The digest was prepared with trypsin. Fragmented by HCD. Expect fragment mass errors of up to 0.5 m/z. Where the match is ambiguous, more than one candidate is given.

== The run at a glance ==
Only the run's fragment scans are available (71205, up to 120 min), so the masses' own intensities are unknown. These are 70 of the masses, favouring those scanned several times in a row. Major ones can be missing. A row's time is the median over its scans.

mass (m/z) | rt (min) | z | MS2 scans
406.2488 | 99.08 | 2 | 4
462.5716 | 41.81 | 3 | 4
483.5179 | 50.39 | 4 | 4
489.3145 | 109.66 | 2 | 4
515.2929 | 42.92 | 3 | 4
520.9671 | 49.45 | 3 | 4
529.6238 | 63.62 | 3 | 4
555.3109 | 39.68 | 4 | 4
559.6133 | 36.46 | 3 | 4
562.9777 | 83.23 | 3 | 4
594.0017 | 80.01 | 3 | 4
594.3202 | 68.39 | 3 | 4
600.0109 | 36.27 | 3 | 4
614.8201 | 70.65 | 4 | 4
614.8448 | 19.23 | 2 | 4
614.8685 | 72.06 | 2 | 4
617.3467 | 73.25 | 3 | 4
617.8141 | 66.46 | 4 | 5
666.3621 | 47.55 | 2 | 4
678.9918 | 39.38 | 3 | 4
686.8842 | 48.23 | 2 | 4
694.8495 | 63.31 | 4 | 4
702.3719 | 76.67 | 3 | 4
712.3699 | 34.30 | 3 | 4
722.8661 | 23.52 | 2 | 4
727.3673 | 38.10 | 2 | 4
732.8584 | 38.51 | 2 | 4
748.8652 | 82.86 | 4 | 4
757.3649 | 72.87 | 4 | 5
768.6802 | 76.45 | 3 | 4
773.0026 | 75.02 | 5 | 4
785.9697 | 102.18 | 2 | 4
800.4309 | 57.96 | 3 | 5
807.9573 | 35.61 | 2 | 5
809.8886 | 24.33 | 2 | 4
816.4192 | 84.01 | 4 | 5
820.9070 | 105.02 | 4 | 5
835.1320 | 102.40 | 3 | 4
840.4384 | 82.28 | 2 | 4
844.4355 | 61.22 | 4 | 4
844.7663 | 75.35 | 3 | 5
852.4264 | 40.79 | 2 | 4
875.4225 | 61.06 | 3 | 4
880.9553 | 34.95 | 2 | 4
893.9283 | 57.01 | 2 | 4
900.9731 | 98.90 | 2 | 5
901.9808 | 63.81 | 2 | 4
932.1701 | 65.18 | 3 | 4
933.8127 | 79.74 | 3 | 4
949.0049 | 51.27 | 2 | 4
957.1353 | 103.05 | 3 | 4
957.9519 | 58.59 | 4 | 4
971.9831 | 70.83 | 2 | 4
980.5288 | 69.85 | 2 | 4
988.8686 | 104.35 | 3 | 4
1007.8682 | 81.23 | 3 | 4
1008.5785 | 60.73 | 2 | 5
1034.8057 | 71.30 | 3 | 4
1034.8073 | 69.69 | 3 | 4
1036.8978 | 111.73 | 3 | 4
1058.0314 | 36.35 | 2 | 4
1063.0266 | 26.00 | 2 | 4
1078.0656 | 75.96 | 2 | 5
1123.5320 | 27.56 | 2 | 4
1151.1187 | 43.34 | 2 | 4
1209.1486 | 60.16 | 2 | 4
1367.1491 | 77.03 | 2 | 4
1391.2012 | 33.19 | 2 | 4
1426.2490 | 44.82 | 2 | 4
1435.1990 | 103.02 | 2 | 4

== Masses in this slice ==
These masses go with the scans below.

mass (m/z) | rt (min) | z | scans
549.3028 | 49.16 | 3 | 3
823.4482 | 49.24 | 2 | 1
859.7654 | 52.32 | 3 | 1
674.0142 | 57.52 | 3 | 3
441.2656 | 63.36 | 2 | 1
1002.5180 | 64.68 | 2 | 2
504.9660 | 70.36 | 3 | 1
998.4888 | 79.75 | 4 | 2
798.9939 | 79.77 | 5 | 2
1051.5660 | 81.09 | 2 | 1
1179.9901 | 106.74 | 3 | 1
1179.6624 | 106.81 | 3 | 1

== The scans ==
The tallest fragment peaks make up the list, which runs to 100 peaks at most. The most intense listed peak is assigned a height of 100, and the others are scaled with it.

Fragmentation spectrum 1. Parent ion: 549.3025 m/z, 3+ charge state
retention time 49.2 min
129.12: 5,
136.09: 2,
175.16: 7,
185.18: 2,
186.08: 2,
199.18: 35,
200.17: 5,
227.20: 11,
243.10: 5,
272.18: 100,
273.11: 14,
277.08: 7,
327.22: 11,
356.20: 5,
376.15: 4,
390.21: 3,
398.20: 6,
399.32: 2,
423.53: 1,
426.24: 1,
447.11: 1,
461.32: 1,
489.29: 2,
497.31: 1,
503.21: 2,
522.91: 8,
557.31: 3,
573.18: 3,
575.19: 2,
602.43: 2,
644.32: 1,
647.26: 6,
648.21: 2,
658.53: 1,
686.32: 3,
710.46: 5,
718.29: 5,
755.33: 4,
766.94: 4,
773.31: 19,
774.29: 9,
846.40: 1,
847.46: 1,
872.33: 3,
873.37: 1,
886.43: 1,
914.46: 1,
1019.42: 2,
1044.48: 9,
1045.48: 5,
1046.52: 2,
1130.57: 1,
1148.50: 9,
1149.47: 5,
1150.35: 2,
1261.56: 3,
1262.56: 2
Labelled peaks: 175.16 is y1; 272.18 is y2; 647.26 is y5; 718.29 is y6; 846.40 is y7; 1044.48 is y9; 522.91 is y9++; 710.46 is y12++; 766.94 is y13++; 227.20 is b2; 356.20 is b3; 503.21 is b4; 199.18 is a2; 136.09 is Y immonium; 648.21 is y5 isotope; 1045.48 is y9 isotope
Candidates:
  IIEFVPTKAPYDPR | 0.99

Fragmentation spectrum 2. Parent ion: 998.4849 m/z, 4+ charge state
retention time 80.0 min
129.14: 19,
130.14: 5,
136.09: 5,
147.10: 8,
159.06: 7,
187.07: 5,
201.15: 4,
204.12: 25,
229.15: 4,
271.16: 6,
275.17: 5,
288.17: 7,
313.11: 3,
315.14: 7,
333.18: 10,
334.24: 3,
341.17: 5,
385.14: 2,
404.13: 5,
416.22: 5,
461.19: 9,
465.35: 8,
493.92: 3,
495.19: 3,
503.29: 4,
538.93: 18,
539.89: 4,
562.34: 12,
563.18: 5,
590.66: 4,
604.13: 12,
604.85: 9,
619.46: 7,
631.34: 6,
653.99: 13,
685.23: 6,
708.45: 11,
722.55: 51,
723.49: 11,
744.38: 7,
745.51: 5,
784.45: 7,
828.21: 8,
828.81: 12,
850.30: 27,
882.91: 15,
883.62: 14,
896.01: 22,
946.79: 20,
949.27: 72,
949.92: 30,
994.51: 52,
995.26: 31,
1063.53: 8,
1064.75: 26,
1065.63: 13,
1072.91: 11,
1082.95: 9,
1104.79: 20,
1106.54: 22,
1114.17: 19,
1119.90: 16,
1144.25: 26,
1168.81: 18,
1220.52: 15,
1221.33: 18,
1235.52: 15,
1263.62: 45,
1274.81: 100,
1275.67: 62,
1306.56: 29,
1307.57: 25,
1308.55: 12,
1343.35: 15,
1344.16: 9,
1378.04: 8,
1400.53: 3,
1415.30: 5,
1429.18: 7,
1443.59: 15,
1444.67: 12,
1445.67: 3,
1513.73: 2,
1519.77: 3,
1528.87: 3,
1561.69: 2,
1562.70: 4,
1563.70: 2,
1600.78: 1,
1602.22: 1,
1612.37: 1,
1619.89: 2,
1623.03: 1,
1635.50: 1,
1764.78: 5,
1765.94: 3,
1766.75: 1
Labelled peaks: 147.10 is y1; 204.12 is y2; 333.18 is y3; 404.13 is y4; 461.19 is y5; 562.34 is y6; 619.46 is y12++; 1764.78 is y17; 882.91 is y17++; 1104.79 is y21++; 1168.81 is y22++; 1274.81 is y24++; 850.30 is y24+++; 1343.35 is y25++; 896.01 is y25+++; 1235.52 is y33+++; 288.17 is b2; 465.35 is b7++; 538.93 is b8++; 1306.56 is b10; 653.99 is b10++; 1443.59 is b11; 722.55 is b11++; 828.81 is b13++; 1064.75 is b17++; 1114.17 is b18++; 1378.04 is b23++; 1106.54 is b28+++; 1144.25 is b29+++; 1263.62 is b33+++; 129.14 is y1-H2O; 187.07 is y2-NH3; 315.14 is y3-H2O; 1063.53 is y11-H2O; 271.16 is b2-NH3; 1220.52 is b32+++ or y12-NH3; 136.09 is Y immonium; 563.18 is y6 isotope; 1307.57 is b10 isotope; 1444.67 is b11 isotope
Candidates:
  MRHYEIVFMVHPDQSEQVPGMIERYTAAITGAEGK | 0.99

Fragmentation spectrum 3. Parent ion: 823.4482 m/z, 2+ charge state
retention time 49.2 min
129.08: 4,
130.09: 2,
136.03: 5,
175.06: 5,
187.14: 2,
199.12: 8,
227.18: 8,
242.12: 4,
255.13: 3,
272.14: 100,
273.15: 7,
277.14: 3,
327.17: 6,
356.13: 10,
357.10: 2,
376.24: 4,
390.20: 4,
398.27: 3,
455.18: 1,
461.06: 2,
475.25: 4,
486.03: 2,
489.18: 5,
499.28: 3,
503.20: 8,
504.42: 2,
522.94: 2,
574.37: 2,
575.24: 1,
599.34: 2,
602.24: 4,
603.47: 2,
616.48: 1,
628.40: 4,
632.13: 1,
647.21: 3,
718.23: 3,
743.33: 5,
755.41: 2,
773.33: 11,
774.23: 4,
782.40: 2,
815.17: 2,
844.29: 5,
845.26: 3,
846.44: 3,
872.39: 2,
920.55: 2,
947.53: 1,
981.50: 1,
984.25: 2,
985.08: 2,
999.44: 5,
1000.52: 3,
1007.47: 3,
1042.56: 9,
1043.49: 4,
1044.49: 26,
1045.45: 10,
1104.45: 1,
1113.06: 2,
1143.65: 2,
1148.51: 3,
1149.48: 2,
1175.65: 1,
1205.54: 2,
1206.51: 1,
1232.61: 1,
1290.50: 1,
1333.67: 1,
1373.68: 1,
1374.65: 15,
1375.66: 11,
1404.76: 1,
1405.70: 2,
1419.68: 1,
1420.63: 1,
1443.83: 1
The same neutral mass as scan 1, at another charge and at about the same time. The peaks in common include scan 1's b4, y1, y2, y5, y6, y7, y9 and y9++.
Labelled peaks: 175.06 is y1; 272.14 is y2; 647.21 is y5; 718.23 is y6; 846.44 is y7; 1044.49 is y9; 522.94 is y9++; 227.18 is b2; 356.13 is b3; 503.20 is b4; 602.24 is b5; 999.44 is b9; 1374.65 is b12; 255.13 is y2-NH3; 782.40 is b7-H2O; 981.50 is b9-H2O; 199.12 is a2; 475.25 is a4; 136.03 is Y immonium; 357.10 is b3 isotope; 1000.52 is b9 isotope; 1045.45 is y9 isotope; 1375.66 is b12 isotope
Candidates:
  IIEFVPTKAPYDPR | 0.99

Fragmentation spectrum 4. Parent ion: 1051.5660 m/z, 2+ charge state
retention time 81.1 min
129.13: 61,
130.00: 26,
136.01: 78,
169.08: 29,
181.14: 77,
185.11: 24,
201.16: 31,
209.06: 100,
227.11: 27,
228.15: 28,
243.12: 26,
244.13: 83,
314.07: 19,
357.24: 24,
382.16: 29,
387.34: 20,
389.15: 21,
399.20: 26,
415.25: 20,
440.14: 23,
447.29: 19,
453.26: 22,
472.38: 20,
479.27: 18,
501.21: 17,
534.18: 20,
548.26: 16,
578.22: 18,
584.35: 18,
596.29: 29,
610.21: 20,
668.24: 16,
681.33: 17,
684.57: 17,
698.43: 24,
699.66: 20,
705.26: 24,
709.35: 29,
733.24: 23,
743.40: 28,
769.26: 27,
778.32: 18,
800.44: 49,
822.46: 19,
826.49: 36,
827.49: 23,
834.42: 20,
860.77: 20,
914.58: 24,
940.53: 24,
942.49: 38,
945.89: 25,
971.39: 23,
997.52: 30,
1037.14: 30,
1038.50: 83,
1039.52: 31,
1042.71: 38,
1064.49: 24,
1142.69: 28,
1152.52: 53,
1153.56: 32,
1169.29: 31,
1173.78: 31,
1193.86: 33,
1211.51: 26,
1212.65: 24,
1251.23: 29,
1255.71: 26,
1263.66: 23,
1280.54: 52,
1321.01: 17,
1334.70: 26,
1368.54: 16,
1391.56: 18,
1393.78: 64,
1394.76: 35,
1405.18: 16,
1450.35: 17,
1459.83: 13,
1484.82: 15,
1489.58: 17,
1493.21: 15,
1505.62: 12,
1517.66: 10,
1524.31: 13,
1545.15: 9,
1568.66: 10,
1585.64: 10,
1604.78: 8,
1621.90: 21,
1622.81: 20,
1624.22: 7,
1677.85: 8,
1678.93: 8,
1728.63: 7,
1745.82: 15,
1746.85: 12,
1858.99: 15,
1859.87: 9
Labelled peaks: 244.13 is y2; 357.24 is y3; 826.49 is y7; 1038.50 is y9; 1152.52 is y10; 1280.54 is y11; 1393.78 is y12; 1621.90 is y14; 942.49 is y16++; 382.16 is b3; 596.29 is b5; 709.35 is b6; 822.46 is b7; 1064.49 is b9; 1745.82 is b15; 1858.99 is b16; 129.13 is y1-H2O; 227.11 is y2-NH3; 1263.66 is y11-NH3; 1604.78 is y14-NH3; 201.16 is b2-H2O; 578.22 is b5-H2O; 453.26 is a4; 681.33 is a6; 1042.71 is precursor-H2O++; 136.01 is Y immonium; 827.49 is y7 isotope; 1039.52 is y9 isotope; 1153.56 is y10 isotope; 1394.76 is y12 isotope; 1622.81 is y14 isotope; 1746.85 is b15 isotope; 1859.87 is b16 isotope
Candidates:
  FAYVDILQNPDIRAELPK | 0.99

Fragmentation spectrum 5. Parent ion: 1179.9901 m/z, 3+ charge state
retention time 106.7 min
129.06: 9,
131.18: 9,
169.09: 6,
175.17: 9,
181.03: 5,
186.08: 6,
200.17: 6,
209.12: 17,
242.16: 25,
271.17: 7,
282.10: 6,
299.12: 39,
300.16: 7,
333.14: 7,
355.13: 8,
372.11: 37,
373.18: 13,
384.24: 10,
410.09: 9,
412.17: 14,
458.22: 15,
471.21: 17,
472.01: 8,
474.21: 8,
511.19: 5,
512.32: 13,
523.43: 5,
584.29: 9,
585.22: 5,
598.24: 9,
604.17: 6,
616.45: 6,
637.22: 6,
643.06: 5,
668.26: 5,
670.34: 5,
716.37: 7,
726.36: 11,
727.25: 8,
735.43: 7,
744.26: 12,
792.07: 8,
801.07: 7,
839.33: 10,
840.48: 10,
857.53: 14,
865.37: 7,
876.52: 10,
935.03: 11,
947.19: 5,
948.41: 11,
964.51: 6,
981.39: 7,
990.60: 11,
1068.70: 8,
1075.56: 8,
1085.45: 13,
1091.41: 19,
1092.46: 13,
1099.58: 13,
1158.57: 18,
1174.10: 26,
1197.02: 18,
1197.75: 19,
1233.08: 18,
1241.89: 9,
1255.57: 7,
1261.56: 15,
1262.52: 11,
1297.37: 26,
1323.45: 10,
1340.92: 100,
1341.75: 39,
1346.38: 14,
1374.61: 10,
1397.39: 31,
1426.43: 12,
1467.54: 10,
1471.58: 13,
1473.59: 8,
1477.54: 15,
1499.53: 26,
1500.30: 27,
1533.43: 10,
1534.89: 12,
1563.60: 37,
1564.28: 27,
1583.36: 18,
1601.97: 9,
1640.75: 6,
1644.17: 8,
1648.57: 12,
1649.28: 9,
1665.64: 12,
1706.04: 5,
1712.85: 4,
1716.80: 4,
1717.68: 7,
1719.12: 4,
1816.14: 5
Labelled peaks: 175.17 is y1; 876.52 is y8; 1091.41 is y10; 1261.56 is y12; 1374.61 is y13; 1601.97 is y15; 1716.80 is y16; 1085.45 is y20++; 1340.92 is y25++; 1397.39 is y26++; 1499.53 is y28++; 1534.89 is y29++; 1563.60 is y30++; 1648.57 is y32++; 1099.58 is y32+++; 242.16 is b2; 299.12 is b3; 412.17 is b4; 744.26 is b8; 857.53 is b9; 282.10 is b3-NH3; 726.36 is b8-H2O; 271.17 is a3; 384.24 is a4; 512.32 is a6; 716.37 is a8; 1092.46 is y10 isotope; 1262.52 is y12 isotope
Candidates:
  IQGIGAGFIPANLDLKLVDKVIGITNEEAISTAR via the M+1 peak | 0.65
  IQGIGAGFIPAN[Deamidated]LDLKLVDKVIGITNEEAISTAR | 0.20
A deamidated peptide is hard to tell from a heavier isotope of the unmodified one.

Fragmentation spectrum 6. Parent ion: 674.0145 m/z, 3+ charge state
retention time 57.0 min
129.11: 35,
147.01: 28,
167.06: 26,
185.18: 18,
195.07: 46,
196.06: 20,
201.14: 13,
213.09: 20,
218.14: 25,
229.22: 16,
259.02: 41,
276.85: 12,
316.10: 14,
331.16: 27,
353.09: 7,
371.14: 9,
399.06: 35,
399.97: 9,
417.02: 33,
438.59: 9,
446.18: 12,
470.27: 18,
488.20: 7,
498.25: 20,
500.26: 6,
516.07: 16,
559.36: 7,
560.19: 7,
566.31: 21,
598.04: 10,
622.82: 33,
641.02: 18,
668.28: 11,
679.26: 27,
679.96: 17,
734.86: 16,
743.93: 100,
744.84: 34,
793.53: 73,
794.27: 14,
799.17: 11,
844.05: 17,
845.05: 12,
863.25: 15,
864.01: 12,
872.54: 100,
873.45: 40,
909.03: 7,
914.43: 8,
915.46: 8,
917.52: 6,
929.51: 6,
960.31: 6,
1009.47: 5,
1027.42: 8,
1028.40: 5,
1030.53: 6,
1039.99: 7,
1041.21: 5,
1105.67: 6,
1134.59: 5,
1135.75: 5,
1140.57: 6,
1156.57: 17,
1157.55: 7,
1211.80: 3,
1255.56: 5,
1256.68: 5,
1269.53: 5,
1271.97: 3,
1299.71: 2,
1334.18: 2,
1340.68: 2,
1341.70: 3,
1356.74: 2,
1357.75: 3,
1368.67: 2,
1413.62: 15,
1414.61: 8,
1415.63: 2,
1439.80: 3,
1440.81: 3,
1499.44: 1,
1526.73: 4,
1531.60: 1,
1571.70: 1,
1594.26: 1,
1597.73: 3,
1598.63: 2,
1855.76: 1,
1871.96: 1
Labelled peaks: 147.01 is y1; 218.14 is y2; 331.16 is y3; 446.18 is y4; 559.36 is y5; 1030.53 is y9; 566.31 is y10++; 622.82 is y11++; 1357.75 is y12; 679.26 is y12++; 743.93 is y13++; 793.53 is y14++; 844.05 is y15++; 872.54 is y16++; 276.85 is b2; 129.11 is y1-H2O; 201.14 is y2-NH3; 1340.68 is y12-NH3; 734.86 is y13-H2O++; 259.02 is b2-H2O; 316.10 is b3-H2O; 417.02 is b4-H2O; 516.07 is y9++ or b5-H2O; 668.28 is precursor-H2O+++
Candidates:
  EM[Oxidation]GTVELLTREGEIDIAK | 0.99

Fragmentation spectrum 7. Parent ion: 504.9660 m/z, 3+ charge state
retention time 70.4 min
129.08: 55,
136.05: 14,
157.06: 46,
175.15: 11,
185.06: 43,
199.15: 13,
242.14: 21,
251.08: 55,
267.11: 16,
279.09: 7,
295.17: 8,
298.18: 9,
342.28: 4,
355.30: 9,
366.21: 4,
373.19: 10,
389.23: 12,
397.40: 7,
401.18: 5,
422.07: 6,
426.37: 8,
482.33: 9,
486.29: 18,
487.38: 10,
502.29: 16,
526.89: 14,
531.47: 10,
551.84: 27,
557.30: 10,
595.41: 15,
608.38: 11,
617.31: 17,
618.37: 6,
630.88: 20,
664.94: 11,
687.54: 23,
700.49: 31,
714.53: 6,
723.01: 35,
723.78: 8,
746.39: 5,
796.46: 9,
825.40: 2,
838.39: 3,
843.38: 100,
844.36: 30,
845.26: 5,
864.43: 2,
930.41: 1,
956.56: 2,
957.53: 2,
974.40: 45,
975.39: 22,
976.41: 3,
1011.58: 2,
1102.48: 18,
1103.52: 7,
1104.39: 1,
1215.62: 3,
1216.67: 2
Labelled peaks: 175.15 is y1; 389.23 is y3; 502.29 is y4; 617.31 is y5; 746.39 is y6; 843.38 is y7; 422.07 is y7++; 974.40 is y8; 1102.48 is y9; 551.84 is y9++; 1215.62 is y10; 608.38 is y10++; 664.94 is y11++; 700.49 is y12++; 185.06 is b2; 298.18 is b3; 1011.58 is b9; 825.40 is y7-H2O; 157.06 is a2 or y1-H2O; 618.37 is y5 isotope; 844.36 is y7 isotope; 975.39 is y8 isotope; 1103.52 is y9 isotope; 1216.67 is y10 isotope
Candidates:
  IALLKMPEDLLTR | 0.99

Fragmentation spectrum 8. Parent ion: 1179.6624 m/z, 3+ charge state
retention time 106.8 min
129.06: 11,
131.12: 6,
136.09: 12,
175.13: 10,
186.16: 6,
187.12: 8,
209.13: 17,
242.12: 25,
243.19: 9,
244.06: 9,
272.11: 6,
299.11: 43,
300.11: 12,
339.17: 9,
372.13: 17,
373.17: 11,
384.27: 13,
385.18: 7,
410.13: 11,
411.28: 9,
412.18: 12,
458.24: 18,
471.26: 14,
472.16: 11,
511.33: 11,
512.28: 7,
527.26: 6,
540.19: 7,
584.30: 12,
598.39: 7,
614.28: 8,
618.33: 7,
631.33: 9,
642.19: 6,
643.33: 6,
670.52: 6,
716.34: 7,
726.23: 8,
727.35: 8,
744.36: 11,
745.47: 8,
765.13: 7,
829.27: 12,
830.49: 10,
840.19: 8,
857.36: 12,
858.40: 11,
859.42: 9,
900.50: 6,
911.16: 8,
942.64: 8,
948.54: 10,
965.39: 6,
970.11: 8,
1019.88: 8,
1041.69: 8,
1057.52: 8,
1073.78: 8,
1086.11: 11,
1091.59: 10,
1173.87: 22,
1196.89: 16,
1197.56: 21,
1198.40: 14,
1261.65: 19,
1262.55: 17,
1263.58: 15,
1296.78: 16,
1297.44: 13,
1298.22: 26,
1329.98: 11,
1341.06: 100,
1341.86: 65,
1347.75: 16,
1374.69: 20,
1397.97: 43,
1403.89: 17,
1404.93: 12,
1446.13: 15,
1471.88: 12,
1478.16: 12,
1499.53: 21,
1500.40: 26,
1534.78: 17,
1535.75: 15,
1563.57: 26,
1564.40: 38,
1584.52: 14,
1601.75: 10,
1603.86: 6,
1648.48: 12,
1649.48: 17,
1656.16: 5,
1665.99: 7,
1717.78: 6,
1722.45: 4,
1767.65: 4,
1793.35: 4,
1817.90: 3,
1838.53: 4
Labelled peaks: 175.13 is y1; 618.33 is y6; 1091.59 is y10; 1261.65 is y12; 631.33 is y12++; 1374.69 is y13; 1601.75 is y15; 965.39 is y18++; 1086.11 is y20++; 1341.06 is y25++; 1499.53 is y28++; 1534.78 is y29++; 1563.57 is y30++; 1648.48 is y32++; 242.12 is b2; 299.11 is b3; 412.18 is b4; 540.19 is b6; 744.36 is b8; 857.36 is b9; 911.16 is b18++; 726.23 is b8-H2O; 727.35 is b8-NH3; 384.27 is a4; 1173.87 is precursor-H2O+++; 1262.55 is y12 isotope
Candidates:
  IQGIGAGFIPANLDLKLVDKVIGITNEEAISTAR | 0.99

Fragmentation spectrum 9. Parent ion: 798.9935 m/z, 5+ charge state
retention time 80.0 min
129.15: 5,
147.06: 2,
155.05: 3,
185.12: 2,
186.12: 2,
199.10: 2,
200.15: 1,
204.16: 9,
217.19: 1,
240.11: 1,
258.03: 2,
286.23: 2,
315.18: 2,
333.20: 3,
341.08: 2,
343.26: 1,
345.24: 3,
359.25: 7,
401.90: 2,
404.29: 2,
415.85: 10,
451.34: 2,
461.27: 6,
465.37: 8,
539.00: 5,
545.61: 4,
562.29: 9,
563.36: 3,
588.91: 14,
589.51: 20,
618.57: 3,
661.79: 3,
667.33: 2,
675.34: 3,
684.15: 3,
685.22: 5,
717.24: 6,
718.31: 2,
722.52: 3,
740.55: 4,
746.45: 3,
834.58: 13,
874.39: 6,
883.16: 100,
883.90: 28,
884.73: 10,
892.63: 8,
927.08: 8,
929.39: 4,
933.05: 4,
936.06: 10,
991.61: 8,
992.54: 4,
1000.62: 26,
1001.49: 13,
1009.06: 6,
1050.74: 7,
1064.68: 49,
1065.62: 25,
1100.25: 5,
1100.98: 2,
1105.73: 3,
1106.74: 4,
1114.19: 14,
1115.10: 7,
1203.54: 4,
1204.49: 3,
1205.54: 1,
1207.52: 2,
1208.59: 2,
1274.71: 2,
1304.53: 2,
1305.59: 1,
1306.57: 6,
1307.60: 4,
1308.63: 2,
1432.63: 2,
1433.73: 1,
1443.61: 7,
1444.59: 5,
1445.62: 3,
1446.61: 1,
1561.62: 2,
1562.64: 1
Same neutral mass as scan 2, in a different charge state and at about the same time. Recurring here: scan 2's b11++, b17++, b18++, y2, y3, y5, y6 and y17++.
Labelled peaks: 204.16 is y2; 333.20 is y3; 461.27 is y5; 562.29 is y6; 675.34 is y7; 746.45 is y8; 740.55 is y14++; 834.58 is y16++; 883.16 is y17++; 588.91 is y17+++; 717.24 is b5; 359.25 is b5++; 415.85 is b6++; 929.39 is b7; 465.37 is b7++; 1306.57 is b10; 1443.61 is b11; 722.52 is b11++; 892.63 is b14++; 936.06 is b15++; 1000.62 is b16++; 1064.68 is b17++; 1114.19 is b18++; 129.15 is y1-H2O; 315.18 is y3-H2O; 563.36 is y6 isotope; 718.31 is b5 isotope; 1307.60 is b10 isotope; 1444.59 is b11 isotope
Candidates:
  MRHYEIVFMVHPDQSEQVPGMIERYTAAITGAEGK | 0.99

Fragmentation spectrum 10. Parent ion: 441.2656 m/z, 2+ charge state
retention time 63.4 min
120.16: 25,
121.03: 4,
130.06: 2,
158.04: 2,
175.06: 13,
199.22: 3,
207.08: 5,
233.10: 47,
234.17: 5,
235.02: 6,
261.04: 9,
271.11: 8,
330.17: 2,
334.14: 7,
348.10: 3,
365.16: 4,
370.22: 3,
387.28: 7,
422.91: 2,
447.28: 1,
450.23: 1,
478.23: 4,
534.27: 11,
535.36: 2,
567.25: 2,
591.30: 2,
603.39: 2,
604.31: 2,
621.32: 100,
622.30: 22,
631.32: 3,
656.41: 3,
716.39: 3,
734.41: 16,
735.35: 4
Labelled peaks: 175.06 is y1; 387.28 is y3; 534.27 is y4; 621.32 is y5; 734.41 is y6; 261.04 is b2; 348.10 is b3; 158.04 is y1-NH3; 271.11 is y2-NH3; 370.22 is y3-NH3; 603.39 is y5-H2O; 716.39 is y6-H2O; 330.17 is b3-H2O; 233.10 is a2; 535.36 is y4 isotope; 622.30 is y5 isotope; 735.35 is y6 isotope
Candidates:
  FLSFVLR | 0.99

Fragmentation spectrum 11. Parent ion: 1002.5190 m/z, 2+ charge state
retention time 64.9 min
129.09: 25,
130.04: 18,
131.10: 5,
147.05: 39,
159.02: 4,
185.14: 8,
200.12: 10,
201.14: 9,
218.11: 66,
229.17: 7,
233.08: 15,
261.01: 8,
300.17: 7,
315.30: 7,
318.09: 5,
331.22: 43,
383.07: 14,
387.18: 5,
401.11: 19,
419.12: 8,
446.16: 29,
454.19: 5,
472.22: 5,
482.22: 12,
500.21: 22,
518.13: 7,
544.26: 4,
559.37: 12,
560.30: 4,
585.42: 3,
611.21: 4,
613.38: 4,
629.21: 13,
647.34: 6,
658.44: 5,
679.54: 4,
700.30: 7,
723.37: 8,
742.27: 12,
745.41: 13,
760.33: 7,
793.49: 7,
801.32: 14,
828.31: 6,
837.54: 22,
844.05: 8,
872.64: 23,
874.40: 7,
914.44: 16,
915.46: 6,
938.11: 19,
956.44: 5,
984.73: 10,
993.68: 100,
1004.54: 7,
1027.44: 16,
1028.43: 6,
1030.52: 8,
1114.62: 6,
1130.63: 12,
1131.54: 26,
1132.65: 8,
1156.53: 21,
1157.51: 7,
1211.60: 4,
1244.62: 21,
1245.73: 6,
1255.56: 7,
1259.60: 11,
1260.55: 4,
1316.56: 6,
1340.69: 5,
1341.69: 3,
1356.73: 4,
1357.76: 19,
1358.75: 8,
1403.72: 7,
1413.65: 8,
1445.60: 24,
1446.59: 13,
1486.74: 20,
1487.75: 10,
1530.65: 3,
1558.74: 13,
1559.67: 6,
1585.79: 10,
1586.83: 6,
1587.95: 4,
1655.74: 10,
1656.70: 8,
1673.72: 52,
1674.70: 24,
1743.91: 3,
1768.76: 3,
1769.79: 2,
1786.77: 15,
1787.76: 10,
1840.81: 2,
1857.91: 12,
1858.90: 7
Against scan 6, this peptide measures about 16.00 Da lighter. Shared peaks include that scan's y4, y5, y9, y12, y12++, y14++, y15++ and y16++. Shifted by that mass: scan 6's b2 to 261.01.
Labelled peaks: 147.05 is y1; 218.11 is y2; 331.22 is y3; 446.16 is y4; 559.37 is y5; 745.41 is y7; 874.40 is y8; 1030.52 is y9; 1131.54 is y10; 1244.62 is y11; 1357.76 is y12; 679.54 is y12++; 1486.74 is y13; 1585.79 is y14; 793.49 is y14++; 844.05 is y15++; 1743.91 is y16; 872.64 is y16++; 938.11 is y17++; 261.01 is b2; 318.09 is b3; 419.12 is b4; 518.13 is b5; 647.34 is b6; 760.33 is b7; 1130.63 is b10; 1259.60 is b11; 1316.56 is b12; 1445.60 is b13; 723.37 is b13++; 1558.74 is b14; 1673.72 is b15; 837.54 is b15++; 1786.77 is b16; 1857.91 is b17; 129.09 is y1-H2O; 200.12 is y2-H2O; 1340.69 is y12-NH3; 300.17 is b3-H2O; 401.11 is b4-H2O; 500.21 is b5-H2O; 629.21 is b6-H2O; 742.27 is b7-H2O; 956.44 is b9-H2O; 1655.74 is b15-H2O; 1768.76 is b16-H2O; 1840.81 is b17-NH3; 233.08 is a2; 1530.65 is a14; 993.68 is precursor-H2O++; 560.30 is y5 isotope; 1132.65 is y10 isotope; 1245.73 is y11 isotope; 1260.55 is b11 isotope; 1341.69 is y12-NH3 isotope; 1358.75 is y12 isotope; 1446.59 is b13 isotope; 1487.75 is y13 isotope; 1559.67 is b14 isotope; 1586.83 is y14 isotope; 1674.70 is b15 isotope; 1787.76 is b16 isotope; 1858.90 is b17 isotope
Candidates:
  EMGTVELLTREGEIDIAK | 0.99

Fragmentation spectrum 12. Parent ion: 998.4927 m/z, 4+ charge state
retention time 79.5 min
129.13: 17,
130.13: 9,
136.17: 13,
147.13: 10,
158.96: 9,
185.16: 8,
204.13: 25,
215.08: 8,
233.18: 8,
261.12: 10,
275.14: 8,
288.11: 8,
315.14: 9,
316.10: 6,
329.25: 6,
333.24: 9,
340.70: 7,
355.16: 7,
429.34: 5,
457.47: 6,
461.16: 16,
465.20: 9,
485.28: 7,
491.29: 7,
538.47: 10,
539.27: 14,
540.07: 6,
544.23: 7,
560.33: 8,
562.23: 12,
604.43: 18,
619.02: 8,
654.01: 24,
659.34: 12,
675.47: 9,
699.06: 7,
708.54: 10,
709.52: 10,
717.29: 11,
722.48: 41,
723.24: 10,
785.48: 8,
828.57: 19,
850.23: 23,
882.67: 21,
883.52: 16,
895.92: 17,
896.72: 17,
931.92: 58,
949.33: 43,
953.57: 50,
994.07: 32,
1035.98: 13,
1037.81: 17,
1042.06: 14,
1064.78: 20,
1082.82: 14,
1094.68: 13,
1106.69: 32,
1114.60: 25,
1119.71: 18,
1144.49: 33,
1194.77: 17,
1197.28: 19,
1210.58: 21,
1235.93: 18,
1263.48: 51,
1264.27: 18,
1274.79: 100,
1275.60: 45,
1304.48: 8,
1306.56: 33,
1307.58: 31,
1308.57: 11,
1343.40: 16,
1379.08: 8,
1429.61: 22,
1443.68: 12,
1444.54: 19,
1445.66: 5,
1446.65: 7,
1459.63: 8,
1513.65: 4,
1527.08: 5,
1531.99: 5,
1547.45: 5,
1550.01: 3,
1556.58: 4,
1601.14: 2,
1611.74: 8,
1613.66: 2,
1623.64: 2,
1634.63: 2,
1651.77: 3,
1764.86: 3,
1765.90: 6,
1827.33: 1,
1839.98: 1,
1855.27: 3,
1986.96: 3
The same neutral mass as scan 9, in a different charge state. Shared peaks include scan 9's b11, b11++, b17++, y2, y3, y5, y6 and y7.
Labelled peaks: 147.13 is y1; 204.13 is y2; 333.24 is y3; 461.16 is y5; 562.23 is y6; 675.47 is y7; 1764.86 is y17; 1274.79 is y24++; 850.23 is y24+++; 1343.40 is y25++; 895.92 is y25+++; 1531.99 is y28++; 288.11 is b2; 717.29 is b5; 465.20 is b7++; 539.27 is b8++; 604.43 is b9++; 1306.56 is b10; 654.01 is b10++; 1443.68 is b11; 722.48 is b11++; 828.57 is b13++; 1064.78 is b17++; 1623.64 is b27++; 1082.82 is b27+++; 1106.69 is b28+++; 1263.48 is b33+++; 129.13 is y1-H2O; 315.14 is y3-H2O; 544.23 is y6-H2O; 1446.65 is b24-H2O++; 560.33 is a4; 994.07 is precursor-H2O++++; 136.17 is Y immonium; 1307.58 is b10 isotope
Candidates:
  MRHYEIVFMVHPDQSEQVPGMIERYTAAITGAEGK | 0.99

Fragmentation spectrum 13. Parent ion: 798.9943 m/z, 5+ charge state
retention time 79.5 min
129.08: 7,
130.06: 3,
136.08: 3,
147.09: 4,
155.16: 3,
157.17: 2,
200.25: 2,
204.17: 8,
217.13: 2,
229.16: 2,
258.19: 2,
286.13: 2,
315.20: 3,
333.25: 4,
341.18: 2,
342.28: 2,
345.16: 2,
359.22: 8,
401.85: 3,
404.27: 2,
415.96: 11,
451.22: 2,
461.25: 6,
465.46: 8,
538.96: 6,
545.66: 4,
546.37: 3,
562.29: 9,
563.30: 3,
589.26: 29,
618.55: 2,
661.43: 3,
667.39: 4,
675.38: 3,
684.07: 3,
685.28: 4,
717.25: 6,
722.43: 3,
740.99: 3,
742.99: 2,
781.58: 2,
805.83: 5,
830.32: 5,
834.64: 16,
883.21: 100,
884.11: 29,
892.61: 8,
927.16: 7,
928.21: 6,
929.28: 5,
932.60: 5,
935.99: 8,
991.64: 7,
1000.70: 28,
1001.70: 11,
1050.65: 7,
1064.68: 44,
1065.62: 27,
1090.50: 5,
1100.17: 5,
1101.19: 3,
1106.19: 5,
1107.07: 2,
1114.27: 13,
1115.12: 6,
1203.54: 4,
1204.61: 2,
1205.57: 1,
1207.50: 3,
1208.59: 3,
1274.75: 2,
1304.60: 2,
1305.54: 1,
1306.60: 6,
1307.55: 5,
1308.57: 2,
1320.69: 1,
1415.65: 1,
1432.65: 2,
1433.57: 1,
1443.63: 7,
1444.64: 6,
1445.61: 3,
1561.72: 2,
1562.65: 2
The same precursor as scan 9. Shared peaks include scan 9's y2, y3, y5, y6, y7, y16++, y17++ and y17+++.
Labelled peaks: 147.09 is y1; 204.17 is y2; 333.25 is y3; 461.25 is y5; 562.29 is y6; 675.38 is y7; 805.83 is y15++; 834.64 is y16++; 883.21 is y17++; 589.26 is y17+++; 932.60 is y18++; 717.25 is b5; 359.22 is b5++; 830.32 is b6; 415.96 is b6++; 1207.50 is b9; 1306.60 is b10; 1443.63 is b11; 722.43 is b11++; 892.61 is b14++; 935.99 is b15++; 1000.70 is b16++; 1064.68 is b17++; 1114.27 is b18++; 129.08 is y1-H2O; 315.20 is y3-H2O; 136.08 is Y immonium; 563.30 is y6 isotope; 1208.59 is b9 isotope; 1307.55 is b10 isotope; 1444.64 is b11 isotope
Candidates:
  MRHYEIVFMVHPDQSEQVPGMIERYTAAITGAEGK | 0.99

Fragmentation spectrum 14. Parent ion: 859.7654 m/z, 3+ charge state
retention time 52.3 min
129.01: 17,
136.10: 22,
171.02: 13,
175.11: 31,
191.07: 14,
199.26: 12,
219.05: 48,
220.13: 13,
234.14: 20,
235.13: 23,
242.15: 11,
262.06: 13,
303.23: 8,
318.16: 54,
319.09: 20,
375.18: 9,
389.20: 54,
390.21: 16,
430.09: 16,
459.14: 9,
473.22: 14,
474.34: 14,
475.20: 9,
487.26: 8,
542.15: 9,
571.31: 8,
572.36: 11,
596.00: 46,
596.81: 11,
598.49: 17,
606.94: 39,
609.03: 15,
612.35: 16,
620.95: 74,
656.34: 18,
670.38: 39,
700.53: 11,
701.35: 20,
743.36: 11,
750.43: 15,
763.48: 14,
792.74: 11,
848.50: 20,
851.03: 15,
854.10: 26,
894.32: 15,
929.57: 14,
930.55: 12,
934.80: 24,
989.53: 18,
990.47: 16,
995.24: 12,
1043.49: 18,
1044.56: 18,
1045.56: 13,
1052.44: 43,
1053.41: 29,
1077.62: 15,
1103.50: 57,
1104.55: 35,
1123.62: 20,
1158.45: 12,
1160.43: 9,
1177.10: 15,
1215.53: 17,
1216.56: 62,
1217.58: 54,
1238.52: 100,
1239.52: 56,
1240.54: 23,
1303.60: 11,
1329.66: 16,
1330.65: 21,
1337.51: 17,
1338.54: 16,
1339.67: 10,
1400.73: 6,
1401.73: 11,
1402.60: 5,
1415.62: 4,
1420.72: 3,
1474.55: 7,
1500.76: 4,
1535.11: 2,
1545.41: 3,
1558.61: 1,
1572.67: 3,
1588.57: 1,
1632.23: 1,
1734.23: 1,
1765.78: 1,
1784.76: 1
Labelled peaks: 175.11 is y1; 894.32 is y7; 1052.44 is y9; 1238.52 is y10; 1337.51 is y11; 1474.55 is y12; 1588.57 is y13; 743.36 is y18+++; 1158.45 is y19++; 318.16 is b5++; 989.53 is b8; 1103.50 is b9; 620.95 is b10++; 670.38 is b11++; 235.13 is a2; 854.10 is precursor-H2O+++; 136.10 is Y immonium; 1053.41 is y9 isotope; 1104.55 is b9 isotope; 1338.54 is y11 isotope
Candidates:
  VYSREQLLNHVWGTNVYVEDR | 0.99

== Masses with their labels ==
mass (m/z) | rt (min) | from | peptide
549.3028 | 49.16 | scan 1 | IIEFVPTKAPYDPR
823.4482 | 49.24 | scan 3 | IIEFVPTKAPYDPR
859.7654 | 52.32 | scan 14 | VYSREQLLNHVWGTNVYVEDR
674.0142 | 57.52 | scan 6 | EM[Oxidation]GTVELLTREGEIDIAK
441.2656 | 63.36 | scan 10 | FLSFVLR
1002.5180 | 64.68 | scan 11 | EMGTVELLTREGEIDIAK
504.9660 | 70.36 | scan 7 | IALLKMPEDLLTR
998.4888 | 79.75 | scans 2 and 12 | MRHYEIVFMVHPDQSEQVPGMIERYTAAITGAEGK
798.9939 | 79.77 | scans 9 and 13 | MRHYEIVFMVHPDQSEQVPGMIERYTAAITGAEGK
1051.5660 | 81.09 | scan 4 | FAYVDILQNPDIRAELPK
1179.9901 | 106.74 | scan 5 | IQGIGAGFIPANLDLKLVDKVIGITNEEAISTAR via the M+1 peak (uncertain)
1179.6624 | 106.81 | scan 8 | IQGIGAGFIPANLDLKLVDKVIGITNEEAISTAR